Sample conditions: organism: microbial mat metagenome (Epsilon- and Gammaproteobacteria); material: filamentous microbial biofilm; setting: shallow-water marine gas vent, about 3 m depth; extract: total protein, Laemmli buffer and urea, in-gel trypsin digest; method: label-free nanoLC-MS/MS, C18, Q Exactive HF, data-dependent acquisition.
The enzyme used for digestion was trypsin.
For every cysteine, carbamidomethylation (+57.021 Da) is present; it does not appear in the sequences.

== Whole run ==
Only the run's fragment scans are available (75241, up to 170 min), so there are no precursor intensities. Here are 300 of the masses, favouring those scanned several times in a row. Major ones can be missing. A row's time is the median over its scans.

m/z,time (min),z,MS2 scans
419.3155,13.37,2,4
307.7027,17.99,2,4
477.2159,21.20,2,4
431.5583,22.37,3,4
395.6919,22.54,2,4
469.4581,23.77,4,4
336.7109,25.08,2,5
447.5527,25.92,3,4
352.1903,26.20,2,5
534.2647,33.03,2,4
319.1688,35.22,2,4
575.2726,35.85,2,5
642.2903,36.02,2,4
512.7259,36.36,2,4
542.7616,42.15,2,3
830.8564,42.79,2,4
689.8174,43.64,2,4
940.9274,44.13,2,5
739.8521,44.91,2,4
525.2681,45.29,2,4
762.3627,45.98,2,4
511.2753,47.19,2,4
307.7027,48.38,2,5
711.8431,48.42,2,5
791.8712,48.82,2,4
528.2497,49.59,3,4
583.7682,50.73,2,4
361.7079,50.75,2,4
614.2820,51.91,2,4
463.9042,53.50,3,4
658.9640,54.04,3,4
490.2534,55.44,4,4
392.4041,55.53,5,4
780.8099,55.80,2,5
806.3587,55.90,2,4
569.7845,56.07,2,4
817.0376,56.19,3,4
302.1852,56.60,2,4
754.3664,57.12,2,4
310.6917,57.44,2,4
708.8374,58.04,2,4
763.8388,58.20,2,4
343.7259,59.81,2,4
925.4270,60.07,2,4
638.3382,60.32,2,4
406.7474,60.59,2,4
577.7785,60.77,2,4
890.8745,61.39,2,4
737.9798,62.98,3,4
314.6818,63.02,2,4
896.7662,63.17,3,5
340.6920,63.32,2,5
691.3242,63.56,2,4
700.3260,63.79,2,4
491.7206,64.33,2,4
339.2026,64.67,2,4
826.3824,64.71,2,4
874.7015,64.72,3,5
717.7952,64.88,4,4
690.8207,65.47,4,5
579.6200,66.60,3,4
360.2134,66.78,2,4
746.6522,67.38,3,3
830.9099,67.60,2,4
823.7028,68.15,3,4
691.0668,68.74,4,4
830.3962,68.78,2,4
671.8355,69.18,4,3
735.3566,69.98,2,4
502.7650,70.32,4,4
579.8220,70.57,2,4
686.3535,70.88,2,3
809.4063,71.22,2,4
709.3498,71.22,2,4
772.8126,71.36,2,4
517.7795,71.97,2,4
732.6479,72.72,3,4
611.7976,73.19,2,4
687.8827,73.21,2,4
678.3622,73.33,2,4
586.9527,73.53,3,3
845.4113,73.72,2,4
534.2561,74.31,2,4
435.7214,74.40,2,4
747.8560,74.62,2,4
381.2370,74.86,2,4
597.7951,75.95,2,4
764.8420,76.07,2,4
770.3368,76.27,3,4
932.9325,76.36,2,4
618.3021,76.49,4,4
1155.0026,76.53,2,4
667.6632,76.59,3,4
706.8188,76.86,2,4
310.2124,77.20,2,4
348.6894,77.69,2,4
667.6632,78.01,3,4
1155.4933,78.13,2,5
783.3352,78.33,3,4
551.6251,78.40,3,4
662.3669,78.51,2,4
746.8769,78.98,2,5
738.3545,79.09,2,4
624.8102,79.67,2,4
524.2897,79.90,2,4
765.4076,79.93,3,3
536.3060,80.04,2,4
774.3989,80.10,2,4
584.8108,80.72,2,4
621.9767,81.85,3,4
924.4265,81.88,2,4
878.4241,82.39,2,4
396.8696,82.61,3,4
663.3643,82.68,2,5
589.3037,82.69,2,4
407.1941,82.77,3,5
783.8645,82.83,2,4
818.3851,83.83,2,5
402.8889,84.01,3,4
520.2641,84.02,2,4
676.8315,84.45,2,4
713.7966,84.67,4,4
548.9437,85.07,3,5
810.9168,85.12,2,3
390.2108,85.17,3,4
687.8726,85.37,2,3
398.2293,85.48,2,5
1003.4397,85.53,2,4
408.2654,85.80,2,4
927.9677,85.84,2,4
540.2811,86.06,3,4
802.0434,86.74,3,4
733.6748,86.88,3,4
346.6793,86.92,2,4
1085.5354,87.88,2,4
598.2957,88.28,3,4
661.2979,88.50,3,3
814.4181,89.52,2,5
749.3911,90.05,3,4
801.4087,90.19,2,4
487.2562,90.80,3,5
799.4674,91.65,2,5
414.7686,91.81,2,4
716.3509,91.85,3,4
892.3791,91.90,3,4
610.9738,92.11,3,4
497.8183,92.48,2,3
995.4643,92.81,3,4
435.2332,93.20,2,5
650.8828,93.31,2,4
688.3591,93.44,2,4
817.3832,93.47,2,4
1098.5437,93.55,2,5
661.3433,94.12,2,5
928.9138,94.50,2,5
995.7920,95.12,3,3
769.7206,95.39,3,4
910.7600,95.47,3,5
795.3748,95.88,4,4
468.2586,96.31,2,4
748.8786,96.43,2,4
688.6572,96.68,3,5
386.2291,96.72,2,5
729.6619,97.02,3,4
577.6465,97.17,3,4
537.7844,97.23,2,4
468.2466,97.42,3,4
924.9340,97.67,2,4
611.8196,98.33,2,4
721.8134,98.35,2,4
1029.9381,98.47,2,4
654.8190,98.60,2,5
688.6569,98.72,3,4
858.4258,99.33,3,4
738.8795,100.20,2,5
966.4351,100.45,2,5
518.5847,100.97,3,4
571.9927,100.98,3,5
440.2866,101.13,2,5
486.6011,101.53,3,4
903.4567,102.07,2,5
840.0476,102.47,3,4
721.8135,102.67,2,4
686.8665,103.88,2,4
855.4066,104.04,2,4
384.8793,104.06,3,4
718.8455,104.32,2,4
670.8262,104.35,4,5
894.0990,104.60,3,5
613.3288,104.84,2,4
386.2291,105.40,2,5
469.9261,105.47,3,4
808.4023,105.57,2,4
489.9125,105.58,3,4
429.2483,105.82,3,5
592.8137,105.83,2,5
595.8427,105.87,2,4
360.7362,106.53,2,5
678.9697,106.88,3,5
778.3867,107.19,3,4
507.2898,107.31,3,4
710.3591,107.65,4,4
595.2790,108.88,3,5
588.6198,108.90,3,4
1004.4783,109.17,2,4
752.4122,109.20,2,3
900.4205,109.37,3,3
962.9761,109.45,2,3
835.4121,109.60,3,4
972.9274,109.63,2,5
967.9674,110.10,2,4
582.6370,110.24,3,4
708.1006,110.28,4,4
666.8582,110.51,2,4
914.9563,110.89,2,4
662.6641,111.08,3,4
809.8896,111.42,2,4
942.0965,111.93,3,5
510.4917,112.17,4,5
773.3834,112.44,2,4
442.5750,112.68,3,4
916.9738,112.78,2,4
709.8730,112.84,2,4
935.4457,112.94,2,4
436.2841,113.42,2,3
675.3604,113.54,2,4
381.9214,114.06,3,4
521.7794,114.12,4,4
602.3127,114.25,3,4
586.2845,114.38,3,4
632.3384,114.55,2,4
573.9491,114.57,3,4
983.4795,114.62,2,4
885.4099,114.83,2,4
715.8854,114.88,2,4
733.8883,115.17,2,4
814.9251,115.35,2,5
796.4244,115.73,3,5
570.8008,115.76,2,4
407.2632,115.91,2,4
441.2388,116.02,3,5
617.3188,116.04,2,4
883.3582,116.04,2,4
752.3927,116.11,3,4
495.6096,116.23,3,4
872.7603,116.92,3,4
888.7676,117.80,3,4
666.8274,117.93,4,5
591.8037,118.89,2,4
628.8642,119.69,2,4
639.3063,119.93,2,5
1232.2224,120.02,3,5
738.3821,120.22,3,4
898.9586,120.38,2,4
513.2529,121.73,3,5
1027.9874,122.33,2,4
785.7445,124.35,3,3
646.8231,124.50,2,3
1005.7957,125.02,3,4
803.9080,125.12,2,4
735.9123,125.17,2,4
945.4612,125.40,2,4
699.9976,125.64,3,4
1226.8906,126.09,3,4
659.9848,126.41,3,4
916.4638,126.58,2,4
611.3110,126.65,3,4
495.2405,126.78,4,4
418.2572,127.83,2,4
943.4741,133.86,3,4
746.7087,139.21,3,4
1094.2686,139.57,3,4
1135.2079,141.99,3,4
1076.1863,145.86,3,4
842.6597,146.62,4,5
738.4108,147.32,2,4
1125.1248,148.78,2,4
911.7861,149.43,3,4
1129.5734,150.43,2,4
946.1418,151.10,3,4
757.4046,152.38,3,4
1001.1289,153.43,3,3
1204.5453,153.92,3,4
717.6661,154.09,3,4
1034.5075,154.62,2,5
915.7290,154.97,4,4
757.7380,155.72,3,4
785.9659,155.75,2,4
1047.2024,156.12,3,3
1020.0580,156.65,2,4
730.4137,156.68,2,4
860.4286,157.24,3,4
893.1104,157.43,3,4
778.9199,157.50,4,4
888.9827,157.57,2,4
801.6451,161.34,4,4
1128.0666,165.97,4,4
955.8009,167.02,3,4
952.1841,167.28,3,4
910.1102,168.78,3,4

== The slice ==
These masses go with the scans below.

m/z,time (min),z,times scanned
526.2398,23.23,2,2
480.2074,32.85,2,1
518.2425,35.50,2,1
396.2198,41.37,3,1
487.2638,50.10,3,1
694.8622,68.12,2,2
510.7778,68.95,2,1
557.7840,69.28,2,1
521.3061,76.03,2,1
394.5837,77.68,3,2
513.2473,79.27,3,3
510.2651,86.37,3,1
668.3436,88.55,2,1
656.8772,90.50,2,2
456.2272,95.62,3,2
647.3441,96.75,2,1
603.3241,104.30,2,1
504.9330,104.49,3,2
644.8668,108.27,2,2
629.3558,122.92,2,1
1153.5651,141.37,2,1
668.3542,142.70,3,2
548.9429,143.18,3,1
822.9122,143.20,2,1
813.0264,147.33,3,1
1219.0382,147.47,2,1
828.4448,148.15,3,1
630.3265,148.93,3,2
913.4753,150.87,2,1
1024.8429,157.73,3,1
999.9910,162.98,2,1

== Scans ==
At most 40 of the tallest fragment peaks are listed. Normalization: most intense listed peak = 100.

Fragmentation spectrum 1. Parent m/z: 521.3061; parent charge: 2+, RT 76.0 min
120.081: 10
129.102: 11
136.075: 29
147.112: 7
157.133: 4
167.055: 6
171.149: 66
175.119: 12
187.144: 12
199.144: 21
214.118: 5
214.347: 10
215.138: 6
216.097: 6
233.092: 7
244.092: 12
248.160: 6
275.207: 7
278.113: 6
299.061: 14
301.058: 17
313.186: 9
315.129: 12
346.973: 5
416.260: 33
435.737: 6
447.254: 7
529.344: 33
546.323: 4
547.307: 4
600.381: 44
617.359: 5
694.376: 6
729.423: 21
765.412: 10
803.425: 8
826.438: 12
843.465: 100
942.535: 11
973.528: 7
Proposed peptide: VVNEALGALR (99%)
Annotation: [(171.15, "a2"), (175.12, "y1"), (199.14, "b2"), (214.12, "int(VN)"), (216.10, "int(NE-28)"), (244.09, "int(NE)"), (313.19, "b3"), (315.13, "int(NEA)"), (416.26, "y4"), (529.34, "y5"), (600.38, "y6"), (729.42, "y7"), (826.44, "y8-17"), (843.47, "y8"), (942.54, "y9")]

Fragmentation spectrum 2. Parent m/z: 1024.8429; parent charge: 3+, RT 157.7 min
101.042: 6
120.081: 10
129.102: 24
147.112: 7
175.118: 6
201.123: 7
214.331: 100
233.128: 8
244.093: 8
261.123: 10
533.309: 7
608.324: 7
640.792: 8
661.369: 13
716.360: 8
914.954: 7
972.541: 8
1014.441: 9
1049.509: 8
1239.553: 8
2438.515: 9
Proposed peptide: not identified

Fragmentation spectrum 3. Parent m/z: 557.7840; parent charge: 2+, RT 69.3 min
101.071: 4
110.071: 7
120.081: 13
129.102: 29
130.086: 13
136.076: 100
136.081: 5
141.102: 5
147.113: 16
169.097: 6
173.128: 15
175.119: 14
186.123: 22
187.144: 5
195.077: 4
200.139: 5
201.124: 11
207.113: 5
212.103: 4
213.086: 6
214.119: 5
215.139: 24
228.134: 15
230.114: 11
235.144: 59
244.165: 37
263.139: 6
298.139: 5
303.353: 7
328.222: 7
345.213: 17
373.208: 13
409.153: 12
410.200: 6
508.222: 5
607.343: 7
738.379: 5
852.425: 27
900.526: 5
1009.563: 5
Proposed peptide: YVNMYVTPK (99%)
Annotation: [(129.10, "y1-18"), (130.09, "y1-17"), (136.08, "Imm-Y"), (147.11, "y1"), (173.13, "int(VT-28)"), (186.12, "int(VN-28)"), (201.12, "int(VT)"), (214.12, "int(VN)"), (235.14, "a2"), (244.17, "y2"), (263.14, "b2"), (345.21, "y3"), (409.15, "int(NMY)"), (508.22, "b4"), (607.34, "y5"), (738.38, "y6"), (852.43, "y7")]

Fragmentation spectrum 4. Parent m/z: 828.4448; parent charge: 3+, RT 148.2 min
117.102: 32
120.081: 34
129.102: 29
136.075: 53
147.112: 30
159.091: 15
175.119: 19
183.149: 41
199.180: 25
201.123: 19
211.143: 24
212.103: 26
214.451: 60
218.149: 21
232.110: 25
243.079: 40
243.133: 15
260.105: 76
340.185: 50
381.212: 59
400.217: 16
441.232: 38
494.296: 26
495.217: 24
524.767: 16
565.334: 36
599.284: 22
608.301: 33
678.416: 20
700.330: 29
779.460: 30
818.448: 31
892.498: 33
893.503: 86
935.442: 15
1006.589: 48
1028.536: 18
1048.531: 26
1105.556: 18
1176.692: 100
Proposed peptide: VCPIETPEGPNIGLINTLAIYAK (99%)
Annotation: [(129.10, "y1-18"), (136.08, "Imm-Y"), (147.11, "y1"), (183.15, "int(PI-28)"), (201.12, "y2-17"), (211.14, "int(PI)"), (212.10, "int(PN)"), (218.15, "y2"), (232.11, "a2"), (243.13, "int(IE)"), (260.11, "b2"), (340.19, "int(PIE)"), (381.21, "y3"), (400.22, "int(NTLA)"), (441.23, "int(PIET)"), (494.30, "y4"), (495.22, "int(PEGPN)"), (565.33, "y5"), (599.28, "b5"), (608.30, "int(PEGPNI)"), (678.42, "y6"), (700.33, "b6"), (779.46, "y7"), (892.50, "y17^2"), (893.50, "y8"), (1006.59, "y9"), (1176.69, "y11")]

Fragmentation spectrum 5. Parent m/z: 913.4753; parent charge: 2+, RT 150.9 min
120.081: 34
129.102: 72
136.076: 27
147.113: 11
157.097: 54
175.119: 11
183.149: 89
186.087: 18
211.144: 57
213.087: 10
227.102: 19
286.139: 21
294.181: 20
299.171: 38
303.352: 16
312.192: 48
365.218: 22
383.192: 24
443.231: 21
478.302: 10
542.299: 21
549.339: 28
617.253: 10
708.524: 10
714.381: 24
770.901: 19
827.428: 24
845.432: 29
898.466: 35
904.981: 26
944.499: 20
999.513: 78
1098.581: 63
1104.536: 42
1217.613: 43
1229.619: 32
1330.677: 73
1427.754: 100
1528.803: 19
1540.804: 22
Proposed peptide: GVEPITMVTAYDALFAK (98%)
Annotation: [(120.08, "Imm-F"), (129.10, "a2"), (136.08, "Imm-Y"), (147.11, "y1"), (157.10, "b2"), (183.15, "int(PI-28)"), (211.14, "int(PI)"), (227.10, "int(EP)"), (286.14, "b3"), (294.18, "int(PIT-18)"), (312.19, "int(PIT)"), (365.22, "y3"), (383.19, "b4"), (443.23, "int(PITM)"), (478.30, "y4"), (542.30, "int(PITMV)"), (549.34, "y5"), (770.90, "y14^2"), (827.43, "b8"), (898.47, "y8"), (999.51, "b10"), (1098.58, "y10"), (1229.62, "y11"), (1330.68, "y12"), (1540.80, "y14")]

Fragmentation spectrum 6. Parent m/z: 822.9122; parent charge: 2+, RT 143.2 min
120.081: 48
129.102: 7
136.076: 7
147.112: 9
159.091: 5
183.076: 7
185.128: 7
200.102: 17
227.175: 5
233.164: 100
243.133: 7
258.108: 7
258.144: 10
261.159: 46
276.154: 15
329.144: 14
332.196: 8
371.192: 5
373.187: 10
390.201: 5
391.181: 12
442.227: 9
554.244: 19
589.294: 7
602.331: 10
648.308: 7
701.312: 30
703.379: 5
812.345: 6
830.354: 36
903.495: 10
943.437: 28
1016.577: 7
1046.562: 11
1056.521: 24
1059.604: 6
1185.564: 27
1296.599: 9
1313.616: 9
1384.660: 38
Proposed peptide: FIAQELIEFYDEK (99%)
Annotation: [(120.08, "Imm-F"), (129.10, "y1-18"), (136.08, "Imm-Y"), (147.11, "y1"), (185.13, "int(IA)"), (200.10, "int(AQ)"), (227.18, "int(LI)"), (233.16, "a2"), (243.13, "int(EL)"), (258.11, "int(QE)"), (258.14, "y2-18"), (261.16, "b2"), (276.15, "y2"), (329.14, "int(AQE)"), (332.20, "b3"), (371.19, "int(QEL)"), (390.20, "int(IEF)"), (391.18, "y3"), (442.23, "int(IAQE)"), (554.24, "y4"), (589.29, "b5"), (648.31, "y10-18^2"), (701.31, "y5"), (812.35, "y6-18"), (830.35, "y6"), (943.44, "y7"), (1056.52, "y8"), (1185.56, "y9"), (1296.60, "y10-17"), (1313.62, "y10"), (1384.66, "y11")]

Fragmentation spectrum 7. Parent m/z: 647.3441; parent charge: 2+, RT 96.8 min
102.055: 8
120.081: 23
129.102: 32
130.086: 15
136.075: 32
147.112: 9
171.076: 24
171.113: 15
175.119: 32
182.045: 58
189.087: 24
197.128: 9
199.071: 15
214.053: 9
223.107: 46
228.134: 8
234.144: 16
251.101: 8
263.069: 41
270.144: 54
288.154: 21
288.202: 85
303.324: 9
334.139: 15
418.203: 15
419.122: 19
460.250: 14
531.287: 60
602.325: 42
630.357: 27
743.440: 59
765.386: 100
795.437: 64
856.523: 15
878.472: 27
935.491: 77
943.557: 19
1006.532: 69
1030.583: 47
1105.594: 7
Proposed peptide: TSVAGLYAAGDLR (99%)
Annotation: [(136.08, "Imm-Y"), (171.08, "b2-18"), (171.11, "int(VA)"), (175.12, "y1"), (189.09, "b2"), (228.13, "int(VAG)"), (270.14, "b3-18"), (288.15, "b3"), (288.20, "y2"), (460.25, "y4"), (531.29, "y5"), (602.33, "y6"), (765.39, "y7"), (878.47, "y8"), (935.49, "y9"), (1006.53, "y10"), (1105.59, "y11")]

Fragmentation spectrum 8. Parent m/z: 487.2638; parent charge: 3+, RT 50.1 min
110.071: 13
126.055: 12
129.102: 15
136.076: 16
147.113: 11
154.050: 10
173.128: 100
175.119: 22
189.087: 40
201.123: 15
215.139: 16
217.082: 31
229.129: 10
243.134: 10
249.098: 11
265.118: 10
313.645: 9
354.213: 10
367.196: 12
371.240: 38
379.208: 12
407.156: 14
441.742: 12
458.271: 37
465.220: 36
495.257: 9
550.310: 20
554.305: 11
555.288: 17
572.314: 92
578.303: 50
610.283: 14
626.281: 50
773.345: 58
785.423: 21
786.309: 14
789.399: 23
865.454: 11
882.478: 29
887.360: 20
Proposed peptide: AQQHIPGGVNSPVR (99%)
Annotation: [(110.07, "Imm-H"), (175.12, "y1"), (354.21, "y3-17"), (371.24, "y3"), (379.21, "int(QHI)"), (441.74, "y9^2"), (458.27, "y4"), (465.22, "b4"), (550.31, "a5"), (554.31, "y5-18"), (555.29, "y5-17"), (572.31, "y5"), (578.30, "b5"), (785.42, "y8"), (789.40, "b8"), (865.45, "y9-17"), (882.48, "y9")]

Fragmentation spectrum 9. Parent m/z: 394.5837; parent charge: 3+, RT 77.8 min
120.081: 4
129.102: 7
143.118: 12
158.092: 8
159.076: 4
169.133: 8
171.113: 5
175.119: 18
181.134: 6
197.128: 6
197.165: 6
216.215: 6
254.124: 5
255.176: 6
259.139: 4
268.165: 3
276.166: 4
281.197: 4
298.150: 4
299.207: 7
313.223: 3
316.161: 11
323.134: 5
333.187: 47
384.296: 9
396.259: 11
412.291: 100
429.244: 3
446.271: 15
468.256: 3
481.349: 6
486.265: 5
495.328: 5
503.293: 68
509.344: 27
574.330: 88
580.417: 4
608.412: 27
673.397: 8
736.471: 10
Proposed peptide: KAVIPVAGLGTR (99%)
Annotation: [(143.12, "int(AV-28)"), (158.09, "y1-17"), (159.08, "int(GT)"), (169.13, "int(PV-28)"), (171.11, "int(AV)"), (175.12, "y1"), (197.13, "int(PV)"), (255.18, "b5^2"), (259.14, "y2-17"), (268.17, "int(PVA)"), (276.17, "y2"), (281.20, "b3-18"), (299.21, "b3"), (316.16, "y3-17"), (333.19, "y3"), (384.30, "a4"), (412.29, "b4"), (429.24, "y4-17"), (446.27, "y4"), (481.35, "a5"), (486.27, "y5-17"), (503.29, "y5"), (509.34, "b5"), (574.33, "y6"), (580.42, "a6"), (608.41, "b6"), (673.40, "y7"), (736.47, "b8")]

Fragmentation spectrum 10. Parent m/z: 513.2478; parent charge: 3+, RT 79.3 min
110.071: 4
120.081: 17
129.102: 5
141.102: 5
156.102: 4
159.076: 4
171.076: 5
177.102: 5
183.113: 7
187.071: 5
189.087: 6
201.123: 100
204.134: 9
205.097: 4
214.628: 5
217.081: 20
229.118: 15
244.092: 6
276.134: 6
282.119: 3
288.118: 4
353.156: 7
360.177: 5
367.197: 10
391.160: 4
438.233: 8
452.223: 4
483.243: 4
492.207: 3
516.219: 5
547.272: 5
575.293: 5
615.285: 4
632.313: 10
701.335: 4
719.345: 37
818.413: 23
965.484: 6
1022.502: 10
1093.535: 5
Proposed peptide: DLSEAGFVSGHAYGK (99%)
Annotation: [(110.07, "Imm-H"), (120.08, "Imm-F"), (129.10, "y1-18"), (177.10, "int(GF-28)"), (189.09, "int(SE-28)"), (201.12, "a2"), (204.13, "y2"), (205.10, "int(GF)"), (217.08, "int(SE)"), (229.12, "b2"), (276.13, "int(AGF)"), (282.12, "int(SGH)"), (288.12, "int(SEA)"), (353.16, "int(SGHA)"), (360.18, "y7^2"), (367.20, "y3"), (438.23, "y4"), (483.24, "y9^2"), (547.27, "y11^2"), (575.29, "y5"), (615.29, "y6-17"), (632.31, "y6"), (701.34, "y7-18"), (719.35, "y7"), (818.41, "y8"), (965.48, "y9"), (1022.50, "y10"), (1093.54, "y11")]

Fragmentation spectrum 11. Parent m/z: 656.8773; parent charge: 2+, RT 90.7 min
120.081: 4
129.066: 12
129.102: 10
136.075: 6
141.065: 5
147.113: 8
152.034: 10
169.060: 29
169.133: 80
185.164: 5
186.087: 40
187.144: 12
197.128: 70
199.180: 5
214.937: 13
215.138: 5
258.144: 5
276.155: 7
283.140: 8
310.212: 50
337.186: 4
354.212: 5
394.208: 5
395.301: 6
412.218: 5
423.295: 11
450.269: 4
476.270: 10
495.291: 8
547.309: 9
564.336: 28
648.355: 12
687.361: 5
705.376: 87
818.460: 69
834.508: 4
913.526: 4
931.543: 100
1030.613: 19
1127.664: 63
Proposed peptide: GQPVLIGTASIEK (99%)
Annotation: [(129.10, "y1-18"), (147.11, "y1"), (169.06, "b2-17"), (169.13, "int(PV-28)"), (186.09, "b2"), (197.13, "int(PV)"), (258.14, "y2-18"), (276.16, "y2"), (283.14, "b3"), (310.21, "int(PVL)"), (423.30, "int(PVLI)"), (476.27, "y4"), (495.29, "b5"), (547.31, "y5"), (564.34, "y11^2"), (648.36, "y6"), (687.36, "y7-18"), (705.38, "y7"), (818.46, "y8"), (913.53, "y9-18"), (931.54, "y9"), (1030.61, "y10"), (1127.66, "y11")]

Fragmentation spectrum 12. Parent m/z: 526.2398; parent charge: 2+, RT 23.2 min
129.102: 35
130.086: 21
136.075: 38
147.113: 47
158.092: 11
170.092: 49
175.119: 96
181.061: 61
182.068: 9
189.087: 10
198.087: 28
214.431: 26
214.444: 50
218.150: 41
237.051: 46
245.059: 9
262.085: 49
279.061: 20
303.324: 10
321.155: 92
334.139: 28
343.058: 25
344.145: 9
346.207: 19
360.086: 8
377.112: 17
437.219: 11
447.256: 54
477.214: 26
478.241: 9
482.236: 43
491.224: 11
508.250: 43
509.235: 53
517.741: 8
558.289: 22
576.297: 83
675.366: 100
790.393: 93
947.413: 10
Proposed peptide: NM(ox)DVETQAK (99%)
Annotation: [(129.10, "y1-18"), (130.09, "y1-17"), (147.11, "y1"), (198.09, "b2-64"), (218.15, "y2"), (245.06, "b2-17"), (262.09, "b2"), (344.15, "int(DVE)"), (346.21, "y3"), (360.09, "b3-17"), (377.11, "b3"), (447.26, "y4"), (558.29, "y5-18"), (576.30, "y5"), (675.37, "y6"), (790.39, "y7")]

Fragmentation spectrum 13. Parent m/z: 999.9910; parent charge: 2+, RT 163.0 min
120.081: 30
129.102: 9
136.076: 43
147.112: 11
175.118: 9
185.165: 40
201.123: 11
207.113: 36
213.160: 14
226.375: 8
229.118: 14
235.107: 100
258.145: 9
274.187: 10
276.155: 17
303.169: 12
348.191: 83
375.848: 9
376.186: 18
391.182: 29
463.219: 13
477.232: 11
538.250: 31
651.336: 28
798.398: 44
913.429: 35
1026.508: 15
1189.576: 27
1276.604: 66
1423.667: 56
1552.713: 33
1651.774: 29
Proposed peptide: YAIVEFSYLDFLFDEK (99%)
Annotation: [(120.08, "Imm-F"), (129.10, "y1-18"), (136.08, "Imm-Y"), (147.11, "y1"), (185.17, "int(IV-28)"), (201.12, "int(VE-28)"), (207.11, "a2"), (213.16, "int(IV)"), (229.12, "int(VE)"), (235.11, "b2"), (258.15, "y2-18"), (276.16, "y2"), (348.19, "b3"), (376.19, "int(VEF)"), (391.18, "y3"), (463.22, "int(VEFS)"), (538.25, "y4"), (651.34, "y5"), (798.40, "y6"), (913.43, "y7"), (1026.51, "y8"), (1189.58, "y9"), (1276.60, "y10"), (1423.67, "y11"), (1552.71, "y12"), (1651.77, "y13")]

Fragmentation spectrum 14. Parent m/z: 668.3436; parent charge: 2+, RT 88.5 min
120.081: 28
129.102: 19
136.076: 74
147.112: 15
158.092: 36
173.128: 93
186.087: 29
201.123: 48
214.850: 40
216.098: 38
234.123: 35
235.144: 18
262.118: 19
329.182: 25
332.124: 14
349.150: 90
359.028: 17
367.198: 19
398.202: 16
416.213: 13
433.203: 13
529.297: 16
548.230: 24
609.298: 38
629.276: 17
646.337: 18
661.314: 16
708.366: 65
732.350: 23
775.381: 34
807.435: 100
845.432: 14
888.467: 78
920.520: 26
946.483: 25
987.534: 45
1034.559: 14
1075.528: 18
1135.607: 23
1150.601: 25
Proposed peptide: NAYVIEADEAIK (99%)
Annotation: [(129.10, "y1-18"), (136.08, "Imm-Y"), (147.11, "y1"), (158.09, "a2"), (186.09, "b2"), (332.12, "b3-17"), (349.15, "b3"), (646.34, "y6"), (775.38, "y7"), (888.47, "y8"), (987.53, "y9"), (1150.60, "y10")]

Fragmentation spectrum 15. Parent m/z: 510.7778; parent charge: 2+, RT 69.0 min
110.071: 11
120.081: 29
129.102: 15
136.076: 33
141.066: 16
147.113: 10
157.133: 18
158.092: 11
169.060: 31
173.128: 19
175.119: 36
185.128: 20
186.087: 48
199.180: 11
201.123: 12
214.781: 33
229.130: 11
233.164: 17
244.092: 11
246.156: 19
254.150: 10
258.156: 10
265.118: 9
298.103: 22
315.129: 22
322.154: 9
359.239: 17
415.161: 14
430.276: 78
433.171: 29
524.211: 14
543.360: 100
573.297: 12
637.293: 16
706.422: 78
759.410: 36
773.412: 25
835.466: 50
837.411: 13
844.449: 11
Proposed peptide: ANEYIAIAR (99%)
Annotation: [(136.08, "Imm-Y"), (157.13, "int(IA-28)"), (158.09, "a2"), (169.06, "b2-17"), (175.12, "y1"), (185.13, "int(IA)"), (186.09, "b2"), (229.13, "y2-17"), (244.09, "int(NE)"), (246.16, "y2"), (298.10, "b3-17"), (315.13, "b3"), (359.24, "y3"), (430.28, "y4"), (543.36, "y5"), (706.42, "y6"), (835.47, "y7")]

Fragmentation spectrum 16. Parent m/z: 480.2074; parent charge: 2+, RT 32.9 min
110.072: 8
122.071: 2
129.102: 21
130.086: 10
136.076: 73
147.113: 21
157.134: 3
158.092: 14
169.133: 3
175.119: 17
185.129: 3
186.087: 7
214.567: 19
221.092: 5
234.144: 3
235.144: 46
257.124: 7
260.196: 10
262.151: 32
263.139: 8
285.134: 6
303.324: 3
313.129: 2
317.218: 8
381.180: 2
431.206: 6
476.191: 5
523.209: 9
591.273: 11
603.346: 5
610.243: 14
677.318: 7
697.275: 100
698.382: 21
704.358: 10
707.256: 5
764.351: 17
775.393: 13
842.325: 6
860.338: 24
Proposed peptide: VYSSGCMR (98%)
Annotation: [(136.08, "Imm-Y"), (158.09, "y1-17"), (175.12, "y1"), (235.14, "a2"), (263.14, "b2"), (523.21, "y4"), (610.24, "y5"), (697.28, "y6"), (842.33, "y7-18"), (860.34, "y7")]

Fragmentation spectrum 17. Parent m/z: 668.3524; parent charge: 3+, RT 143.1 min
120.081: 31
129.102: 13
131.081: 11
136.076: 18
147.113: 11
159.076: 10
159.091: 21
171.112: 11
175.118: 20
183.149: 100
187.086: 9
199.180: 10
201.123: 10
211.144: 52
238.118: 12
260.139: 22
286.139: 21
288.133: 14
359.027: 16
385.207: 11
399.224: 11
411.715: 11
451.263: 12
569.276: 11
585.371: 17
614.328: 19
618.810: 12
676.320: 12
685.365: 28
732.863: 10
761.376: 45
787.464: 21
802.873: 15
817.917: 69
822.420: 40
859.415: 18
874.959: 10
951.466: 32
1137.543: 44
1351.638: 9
Proposed peptide: GTPILGLDVWEHAYYLR (99%)
Annotation: [(131.08, "a2"), (136.08, "Imm-Y"), (159.08, "b2"), (159.09, "Imm-W"), (171.11, "int(LG)"), (175.12, "y1"), (183.15, "int(PI-28)"), (211.14, "int(PI)"), (238.12, "b3-18"), (286.14, "int(GLD)"), (385.21, "int(GLDV)"), (399.22, "int(LGLD)"), (411.72, "y6^2"), (451.26, "y3"), (569.28, "y8^2"), (614.33, "y4"), (618.81, "y9^2"), (676.32, "y10^2"), (685.37, "y5"), (732.86, "y11^2"), (761.38, "y12^2"), (817.92, "y13^2"), (822.42, "y6"), (951.47, "y7"), (1137.54, "y8"), (1351.64, "y10")]

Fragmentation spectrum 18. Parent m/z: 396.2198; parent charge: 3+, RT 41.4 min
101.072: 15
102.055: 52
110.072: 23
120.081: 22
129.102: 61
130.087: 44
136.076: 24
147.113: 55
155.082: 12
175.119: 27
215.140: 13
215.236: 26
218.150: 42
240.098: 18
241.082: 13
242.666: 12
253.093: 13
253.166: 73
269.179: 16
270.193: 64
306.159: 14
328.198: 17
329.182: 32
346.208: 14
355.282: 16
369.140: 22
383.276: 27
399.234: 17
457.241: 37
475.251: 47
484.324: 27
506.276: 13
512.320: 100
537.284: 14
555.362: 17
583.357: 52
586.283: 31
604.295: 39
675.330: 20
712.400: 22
Proposed peptide: IRIEAEEQAK (99%)
Annotation: [(101.07, "Imm-Q"), (102.06, "Imm-E"), (129.10, "y1-18"), (130.09, "y1-17"), (147.11, "y1"), (218.15, "y2"), (253.17, "b2-17"), (270.19, "b2"), (328.20, "y3-18"), (329.18, "y3-17"), (346.21, "y3"), (355.28, "a3"), (383.28, "b3"), (399.23, "int(RIE)"), (457.24, "y4-18"), (475.25, "y4"), (484.32, "a4"), (512.32, "b4"), (537.28, "y9^2"), (555.36, "a5"), (583.36, "b5"), (586.28, "y5-18"), (604.30, "y5"), (675.33, "y6"), (712.40, "b6")]

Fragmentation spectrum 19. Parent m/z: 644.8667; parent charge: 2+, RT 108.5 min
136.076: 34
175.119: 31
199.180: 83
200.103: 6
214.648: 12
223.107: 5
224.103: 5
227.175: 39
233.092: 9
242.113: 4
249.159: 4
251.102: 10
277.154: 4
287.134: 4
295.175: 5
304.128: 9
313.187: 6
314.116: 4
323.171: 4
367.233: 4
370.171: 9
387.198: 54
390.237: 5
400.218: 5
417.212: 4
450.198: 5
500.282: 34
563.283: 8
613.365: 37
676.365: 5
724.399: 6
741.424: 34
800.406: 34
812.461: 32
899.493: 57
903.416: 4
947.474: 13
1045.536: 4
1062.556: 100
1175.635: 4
Proposed peptide: LLYSAQIIPDR (50%) or LIYSAQIIPDR (50%)
The sequence fits with Ile and with Leu.
Annotation under the best match: [(136.08, "Imm-Y"), (175.12, "y1"), (199.18, "a2"), (200.10, "int(AQ)"), (223.11, "int(YS-28)"), (227.18, "b2"), (233.09, "int(YS-18)"), (249.16, "int(LY-28)"), (251.10, "int(YS)"), (277.15, "int(LY)"), (287.13, "int(SAQ)"), (313.19, "int(AQI)"), (370.17, "y3-17"), (387.20, "y3"), (390.24, "b3"), (400.22, "int(SAQI)"), (450.20, "int(YSAQ)"), (500.28, "y4"), (613.37, "y5"), (676.37, "b6"), (724.40, "y6-17"), (741.42, "y6"), (812.46, "y7"), (899.49, "y8"), (1045.54, "y9-17"), (1062.56, "y9"), (1175.64, "y10")]

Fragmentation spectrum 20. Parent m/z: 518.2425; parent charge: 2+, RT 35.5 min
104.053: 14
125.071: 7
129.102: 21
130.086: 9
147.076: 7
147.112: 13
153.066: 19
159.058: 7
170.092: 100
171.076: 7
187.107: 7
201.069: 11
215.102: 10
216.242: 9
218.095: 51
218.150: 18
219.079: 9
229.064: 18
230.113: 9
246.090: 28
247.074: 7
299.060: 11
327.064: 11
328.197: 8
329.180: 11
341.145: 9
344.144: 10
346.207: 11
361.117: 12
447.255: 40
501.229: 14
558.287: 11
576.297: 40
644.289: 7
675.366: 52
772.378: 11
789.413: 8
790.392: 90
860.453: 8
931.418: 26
Against scan 12, this peptide measures about 15.99 Da lighter. The peaks in common include that scan's y1, y2, y3, y4, y5, y6 and y7. Shifted by that mass: scan 12's b2 to 246.09, b3 to 361.12.
Proposed peptide: NMDVETQAK (99%)
Annotation: [(104.05, "Imm-M"), (129.10, "y1-18"), (130.09, "y1-17"), (147.11, "y1"), (187.11, "int(DV-28)"), (215.10, "int(DV)"), (218.10, "a2"), (218.15, "y2"), (219.08, "int(MD-28)"), (229.06, "b2-17"), (230.11, "int(TQ)"), (246.09, "b2"), (247.07, "int(MD)"), (328.20, "y3-18"), (329.18, "y3-17"), (344.14, "int(DVE)"), (346.21, "y3"), (361.12, "b3"), (447.26, "y4"), (558.29, "y5-18"), (576.30, "y5"), (675.37, "y6"), (772.38, "y7-18"), (790.39, "y7")]

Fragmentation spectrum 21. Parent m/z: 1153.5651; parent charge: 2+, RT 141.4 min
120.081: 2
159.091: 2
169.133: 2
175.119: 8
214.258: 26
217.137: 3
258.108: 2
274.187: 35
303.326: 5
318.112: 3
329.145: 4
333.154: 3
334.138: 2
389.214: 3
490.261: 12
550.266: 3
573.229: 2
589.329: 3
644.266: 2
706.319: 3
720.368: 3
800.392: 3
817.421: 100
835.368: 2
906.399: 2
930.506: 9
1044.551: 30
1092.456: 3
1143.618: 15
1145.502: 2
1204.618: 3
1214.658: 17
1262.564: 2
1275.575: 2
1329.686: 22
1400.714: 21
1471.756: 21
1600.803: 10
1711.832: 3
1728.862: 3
Proposed peptide: LMEGFQEAADAVNVPMVT(fo)TVR (40%) or LMEGFQEAADAVNVPMVTT(fo)VR (40%)
The site of the modification is ambiguous.
Annotation under the best match: [(120.08, "Imm-F"), (175.12, "y1"), (217.14, "a2"), (258.11, "int(QE)"), (274.19, "y2"), (318.11, "int(MEG)"), (329.15, "int(QEA)"), (333.15, "int(GFQ)"), (334.14, "int(EGF)"), (706.32, "b6"), (835.37, "b7"), (906.40, "b8"), (930.51, "y8"), (1044.55, "y9"), (1092.46, "b10"), (1143.62, "y10"), (1145.50, "b11-18"), (1214.66, "y11"), (1262.56, "b12"), (1329.69, "y12"), (1400.71, "y13"), (1471.76, "y14"), (1600.80, "y15"), (1711.83, "y16-17"), (1728.86, "y16")]

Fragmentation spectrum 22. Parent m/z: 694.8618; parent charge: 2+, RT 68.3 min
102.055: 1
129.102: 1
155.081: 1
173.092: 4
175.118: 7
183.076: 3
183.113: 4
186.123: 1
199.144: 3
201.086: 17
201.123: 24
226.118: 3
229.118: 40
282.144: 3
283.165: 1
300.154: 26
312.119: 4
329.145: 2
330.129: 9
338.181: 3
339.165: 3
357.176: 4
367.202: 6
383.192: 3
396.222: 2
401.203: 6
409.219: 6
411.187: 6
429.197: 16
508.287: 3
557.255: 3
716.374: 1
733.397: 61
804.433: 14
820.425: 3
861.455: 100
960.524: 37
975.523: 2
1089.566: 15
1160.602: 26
Proposed peptide: VEAEVGAPQVAYR (99%)
Annotation: [(102.06, "Imm-E"), (173.09, "int(EA-28)"), (175.12, "y1"), (183.08, "int(EA-18)"), (201.09, "int(EA)"), (201.12, "a2"), (226.12, "int(PQ)"), (229.12, "b2"), (282.14, "b3-18"), (300.15, "b3"), (312.12, "int(EAE-18)"), (330.13, "int(EAE)"), (338.18, "y2"), (357.18, "int(AEVG)"), (367.20, "y6^2"), (396.22, "int(APQV)"), (401.20, "a4"), (409.22, "y3"), (411.19, "b4-18"), (429.20, "b4"), (508.29, "y4"), (716.37, "y6-17"), (733.40, "y6"), (804.43, "y7"), (861.46, "y8"), (960.52, "y9"), (1089.57, "y10"), (1160.60, "y11")]

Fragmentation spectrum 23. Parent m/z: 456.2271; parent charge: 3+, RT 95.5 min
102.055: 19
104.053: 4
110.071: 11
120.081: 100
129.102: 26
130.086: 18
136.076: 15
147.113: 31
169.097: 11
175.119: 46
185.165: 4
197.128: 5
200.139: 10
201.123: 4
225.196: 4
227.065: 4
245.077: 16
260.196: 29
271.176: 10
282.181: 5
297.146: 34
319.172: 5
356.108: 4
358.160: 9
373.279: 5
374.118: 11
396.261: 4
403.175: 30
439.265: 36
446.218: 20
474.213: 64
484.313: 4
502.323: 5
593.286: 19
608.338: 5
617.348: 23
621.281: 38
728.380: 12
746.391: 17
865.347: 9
Proposed peptide: no reliable match

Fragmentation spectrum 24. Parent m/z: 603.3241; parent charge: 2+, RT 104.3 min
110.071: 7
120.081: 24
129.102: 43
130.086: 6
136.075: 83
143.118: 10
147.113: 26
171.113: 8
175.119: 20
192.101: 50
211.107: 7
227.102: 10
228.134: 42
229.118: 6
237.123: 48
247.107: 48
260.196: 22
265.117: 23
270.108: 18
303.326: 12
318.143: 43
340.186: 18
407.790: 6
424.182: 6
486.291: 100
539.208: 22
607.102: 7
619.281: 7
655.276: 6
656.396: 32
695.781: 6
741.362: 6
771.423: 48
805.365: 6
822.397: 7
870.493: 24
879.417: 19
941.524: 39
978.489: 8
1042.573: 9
Proposed peptide: YTAVDGIPELK (99%)
Annotation: [(129.10, "y1-18"), (130.09, "y1-17"), (136.08, "Imm-Y"), (143.12, "int(AV-28)"), (147.11, "y1"), (171.11, "int(AV)"), (227.10, "int(PE)"), (237.12, "a2"), (247.11, "b2-18"), (260.20, "y2"), (265.12, "b2"), (318.14, "b3-18"), (340.19, "int(IPE)"), (486.29, "y4"), (656.40, "y6"), (771.42, "y7"), (870.49, "y8"), (941.52, "y9"), (1042.57, "y10")]

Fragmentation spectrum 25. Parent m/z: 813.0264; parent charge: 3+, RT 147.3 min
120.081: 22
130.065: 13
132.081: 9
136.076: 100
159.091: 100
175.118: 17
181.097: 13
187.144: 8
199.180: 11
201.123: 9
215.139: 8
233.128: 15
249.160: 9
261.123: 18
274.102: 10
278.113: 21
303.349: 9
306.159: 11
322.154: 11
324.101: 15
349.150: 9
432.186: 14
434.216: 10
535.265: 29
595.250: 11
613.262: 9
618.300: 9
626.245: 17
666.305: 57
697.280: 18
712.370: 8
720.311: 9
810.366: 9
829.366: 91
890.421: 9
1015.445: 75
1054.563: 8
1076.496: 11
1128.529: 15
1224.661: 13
Proposed peptide: YNATYPYYSDAIWYMTQMR (99%)
Annotation: [(136.08, "Imm-Y"), (159.09, "Imm-W"), (175.12, "y1"), (233.13, "int(YP-28)"), (261.12, "int(YP)"), (274.10, "int(SDA)"), (278.11, "b2"), (306.16, "y2"), (349.15, "b3"), (432.19, "b4-18"), (434.22, "y3"), (535.27, "y4"), (595.25, "b5-18"), (613.26, "b5"), (626.25, "int(PYYSD)"), (666.31, "y5"), (697.28, "int(PYYSDA)"), (829.37, "y6"), (1015.45, "y7"), (1128.53, "y8")]

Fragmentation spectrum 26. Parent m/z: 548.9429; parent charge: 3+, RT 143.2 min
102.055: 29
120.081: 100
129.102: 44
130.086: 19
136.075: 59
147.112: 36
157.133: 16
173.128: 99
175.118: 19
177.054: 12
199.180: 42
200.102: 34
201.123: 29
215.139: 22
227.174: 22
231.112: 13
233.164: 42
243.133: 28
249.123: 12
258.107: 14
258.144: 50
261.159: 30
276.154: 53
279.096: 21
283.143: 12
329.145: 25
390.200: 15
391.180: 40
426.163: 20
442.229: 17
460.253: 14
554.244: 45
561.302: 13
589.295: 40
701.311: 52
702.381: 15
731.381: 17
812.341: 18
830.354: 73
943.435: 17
The same neutral mass as scan 6, at another charge and at about the same time. Shared peaks include that scan's b5, y1, y2, y3, y4, y5, y6 and y7.
Proposed peptide: FIAQELIEFYDEK (99%)
Annotation: [(102.06, "Imm-E"), (120.08, "Imm-F"), (129.10, "y1-18"), (130.09, "y1-17"), (136.08, "Imm-Y"), (147.11, "y1"), (199.18, "int(LI-28)"), (200.10, "int(AQ)"), (215.14, "int(EL-28)"), (227.17, "int(LI)"), (233.16, "a2"), (243.13, "int(EL)"), (258.11, "int(QE)"), (258.14, "y2-18"), (261.16, "b2"), (276.15, "y2"), (279.10, "int(YD)"), (329.15, "int(AQE)"), (390.20, "int(IEF)"), (391.18, "y3"), (426.16, "int(FYD)"), (442.23, "int(IAQE)"), (460.25, "b4"), (554.24, "y4"), (561.30, "a5"), (589.30, "b5"), (701.31, "y5"), (702.38, "b6"), (812.34, "y6-18"), (830.35, "y6"), (943.44, "y7")]

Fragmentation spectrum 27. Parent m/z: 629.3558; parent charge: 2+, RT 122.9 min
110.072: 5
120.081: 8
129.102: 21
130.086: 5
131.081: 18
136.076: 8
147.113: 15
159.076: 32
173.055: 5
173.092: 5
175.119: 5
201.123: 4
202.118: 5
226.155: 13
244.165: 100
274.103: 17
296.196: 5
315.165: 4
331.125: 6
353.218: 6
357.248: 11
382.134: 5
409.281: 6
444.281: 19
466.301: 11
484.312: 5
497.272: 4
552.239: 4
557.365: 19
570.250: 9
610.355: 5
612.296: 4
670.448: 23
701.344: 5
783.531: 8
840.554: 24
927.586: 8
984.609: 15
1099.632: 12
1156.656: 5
Proposed peptide: TGDGSGLLLSIPK (99%)
Annotation: [(129.10, "y1-18"), (130.09, "y1-17"), (131.08, "a2"), (147.11, "y1"), (159.08, "b2"), (173.06, "int(GD)"), (201.12, "int(LS)"), (226.16, "y2-18"), (244.17, "y2"), (274.10, "b3"), (315.17, "int(GSGL)"), (331.13, "b4"), (357.25, "y3"), (444.28, "y4"), (557.37, "y5"), (570.25, "b7-18"), (670.45, "y6"), (701.34, "b8"), (783.53, "y7"), (840.55, "y8"), (927.59, "y9"), (984.61, "y10"), (1099.63, "y11"), (1156.66, "y12")]

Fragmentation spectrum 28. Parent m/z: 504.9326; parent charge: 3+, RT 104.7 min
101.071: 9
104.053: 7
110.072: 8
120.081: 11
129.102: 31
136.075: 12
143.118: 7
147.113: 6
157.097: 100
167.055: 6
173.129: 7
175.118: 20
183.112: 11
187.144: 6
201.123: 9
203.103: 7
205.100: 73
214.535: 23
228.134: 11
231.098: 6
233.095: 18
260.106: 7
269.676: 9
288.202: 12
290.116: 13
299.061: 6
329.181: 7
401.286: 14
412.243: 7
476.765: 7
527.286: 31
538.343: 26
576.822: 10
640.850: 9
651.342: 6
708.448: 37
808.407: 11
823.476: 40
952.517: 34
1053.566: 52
Proposed peptide: TMGAVTEDGLHLIR (99%)
Annotation: [(104.05, "Imm-M"), (110.07, "Imm-H"), (173.13, "int(VT-28)"), (175.12, "y1"), (183.11, "int(VT-18)"), (201.12, "int(VT)"), (203.10, "int(TE-28)"), (205.10, "a2"), (228.13, "int(GAV)"), (231.10, "int(TE)"), (233.10, "b2"), (260.11, "int(MGA)"), (269.68, "y4^2"), (288.20, "y2"), (290.12, "b3"), (329.18, "int(GAVT)"), (401.29, "y3"), (412.24, "y7^2"), (476.77, "y8^2"), (527.29, "y9^2"), (538.34, "y4"), (576.82, "y10^2"), (640.85, "y12^2"), (708.45, "y6"), (823.48, "y7"), (952.52, "y8"), (1053.57, "y9")]

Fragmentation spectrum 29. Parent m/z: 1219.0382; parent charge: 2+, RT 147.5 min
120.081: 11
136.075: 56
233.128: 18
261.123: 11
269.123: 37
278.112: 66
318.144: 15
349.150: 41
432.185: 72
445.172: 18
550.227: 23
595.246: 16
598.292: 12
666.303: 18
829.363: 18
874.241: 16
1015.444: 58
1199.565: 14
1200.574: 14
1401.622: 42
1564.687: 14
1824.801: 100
Same neutral mass as scan 25, at another charge and at about the same time. Shared peaks include scan 25's b2, b3, y5, y6 and y7.
Proposed peptide: YNATYPYYSDAIWYMTQMR (99%)
Annotation: [(136.08, "Imm-Y"), (233.13, "int(YP-28)"), (261.12, "int(YP)"), (278.11, "b2"), (349.15, "b3"), (432.19, "b4-18"), (595.25, "b5-18"), (666.30, "y5"), (829.36, "y6"), (1015.44, "y7"), (1199.57, "y9"), (1200.57, "y9 13C"), (1401.62, "y11"), (1564.69, "y12"), (1824.80, "y14")]

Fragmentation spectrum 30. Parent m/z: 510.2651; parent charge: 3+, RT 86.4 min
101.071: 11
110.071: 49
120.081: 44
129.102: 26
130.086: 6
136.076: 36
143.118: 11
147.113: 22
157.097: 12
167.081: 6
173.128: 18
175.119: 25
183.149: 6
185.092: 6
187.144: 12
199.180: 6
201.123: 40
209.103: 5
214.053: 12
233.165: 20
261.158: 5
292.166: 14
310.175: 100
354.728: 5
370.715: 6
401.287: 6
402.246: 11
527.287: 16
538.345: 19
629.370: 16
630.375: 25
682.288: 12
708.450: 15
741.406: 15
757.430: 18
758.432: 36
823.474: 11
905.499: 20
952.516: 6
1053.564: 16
Relative to scan 28, the neutral mass is about 16.00 Da heavier. Shared peaks include that scan's y1, y3, y4, y6, y7, y8, y9 and y9^2.
Proposed peptide: TM(ox)GAVTEDGLHLIR (99%)
Annotation: [(110.07, "Imm-H"), (175.12, "y1"), (185.09, "b2-64"), (354.73, "y6^2"), (401.29, "y3"), (527.29, "y9^2"), (538.35, "y4"), (708.45, "y6"), (823.47, "y7"), (952.52, "y8"), (1053.56, "y9")]

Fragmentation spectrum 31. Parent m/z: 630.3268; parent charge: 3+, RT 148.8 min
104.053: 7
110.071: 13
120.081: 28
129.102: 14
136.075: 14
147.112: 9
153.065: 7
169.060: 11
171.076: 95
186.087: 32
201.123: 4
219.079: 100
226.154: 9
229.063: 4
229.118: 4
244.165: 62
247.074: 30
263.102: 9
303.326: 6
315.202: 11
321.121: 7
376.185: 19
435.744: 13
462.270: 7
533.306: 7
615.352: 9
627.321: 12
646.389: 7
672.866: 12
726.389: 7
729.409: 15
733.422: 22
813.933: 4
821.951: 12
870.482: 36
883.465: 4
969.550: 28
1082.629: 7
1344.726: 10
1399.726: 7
Proposed peptide: DMGQIDFIVHSIAFAPK (99%)
Annotation: [(104.05, "Imm-M"), (110.07, "Imm-H"), (120.08, "Imm-F"), (129.10, "y1-18"), (147.11, "y1"), (186.09, "int(GQ)"), (201.12, "int(SI)"), (219.08, "a2"), (226.15, "y2-18"), (229.06, "b2-18"), (229.12, "int(ID)"), (244.17, "y2"), (247.07, "b2"), (263.10, "int(DF)"), (315.20, "y3"), (376.19, "int(IDF)"), (435.74, "y8^2"), (462.27, "y4"), (533.31, "y5"), (615.35, "y11^2"), (646.39, "y6"), (672.87, "y12^2"), (729.41, "y13^2"), (733.42, "y7"), (821.95, "y15^2"), (870.48, "y8"), (969.55, "y9"), (1082.63, "y10"), (1344.73, "y12")]

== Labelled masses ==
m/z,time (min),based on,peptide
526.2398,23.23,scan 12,NM(ox)DVETQAK
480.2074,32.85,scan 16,VYSSGCMR
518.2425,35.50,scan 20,NMDVETQAK
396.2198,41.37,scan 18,IRIEAEEQAK
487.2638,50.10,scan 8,AQQHIPGGVNSPVR
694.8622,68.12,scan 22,VEAEVGAPQVAYR
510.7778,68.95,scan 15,ANEYIAIAR
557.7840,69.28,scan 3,YVNMYVTPK
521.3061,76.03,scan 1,VVNEALGALR
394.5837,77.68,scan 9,KAVIPVAGLGTR
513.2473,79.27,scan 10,DLSEAGFVSGHAYGK
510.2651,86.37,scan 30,TM(ox)GAVTEDGLHLIR
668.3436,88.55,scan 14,NAYVIEADEAIK
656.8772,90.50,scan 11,GQPVLIGTASIEK
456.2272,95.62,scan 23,not assigned
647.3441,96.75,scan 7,TSVAGLYAAGDLR
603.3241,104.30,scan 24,YTAVDGIPELK
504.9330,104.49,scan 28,TMGAVTEDGLHLIR
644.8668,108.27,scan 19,LLYSAQIIPDR (I or L uncertain)
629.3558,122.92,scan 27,TGDGSGLLLSIPK
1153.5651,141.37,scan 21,LMEGFQEAADAVNVPMVT(fo)TVR (site uncertain)
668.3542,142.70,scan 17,GTPILGLDVWEHAYYLR
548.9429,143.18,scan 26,FIAQELIEFYDEK
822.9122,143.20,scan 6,FIAQELIEFYDEK
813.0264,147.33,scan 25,YNATYPYYSDAIWYMTQMR
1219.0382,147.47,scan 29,YNATYPYYSDAIWYMTQMR
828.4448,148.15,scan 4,VCPIETPEGPNIGLINTLAIYAK
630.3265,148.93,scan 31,DMGQIDFIVHSIAFAPK
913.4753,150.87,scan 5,GVEPITMVTAYDALFAK
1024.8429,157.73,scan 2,not assigned
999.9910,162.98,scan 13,YAIVEFSYLDFLFDEK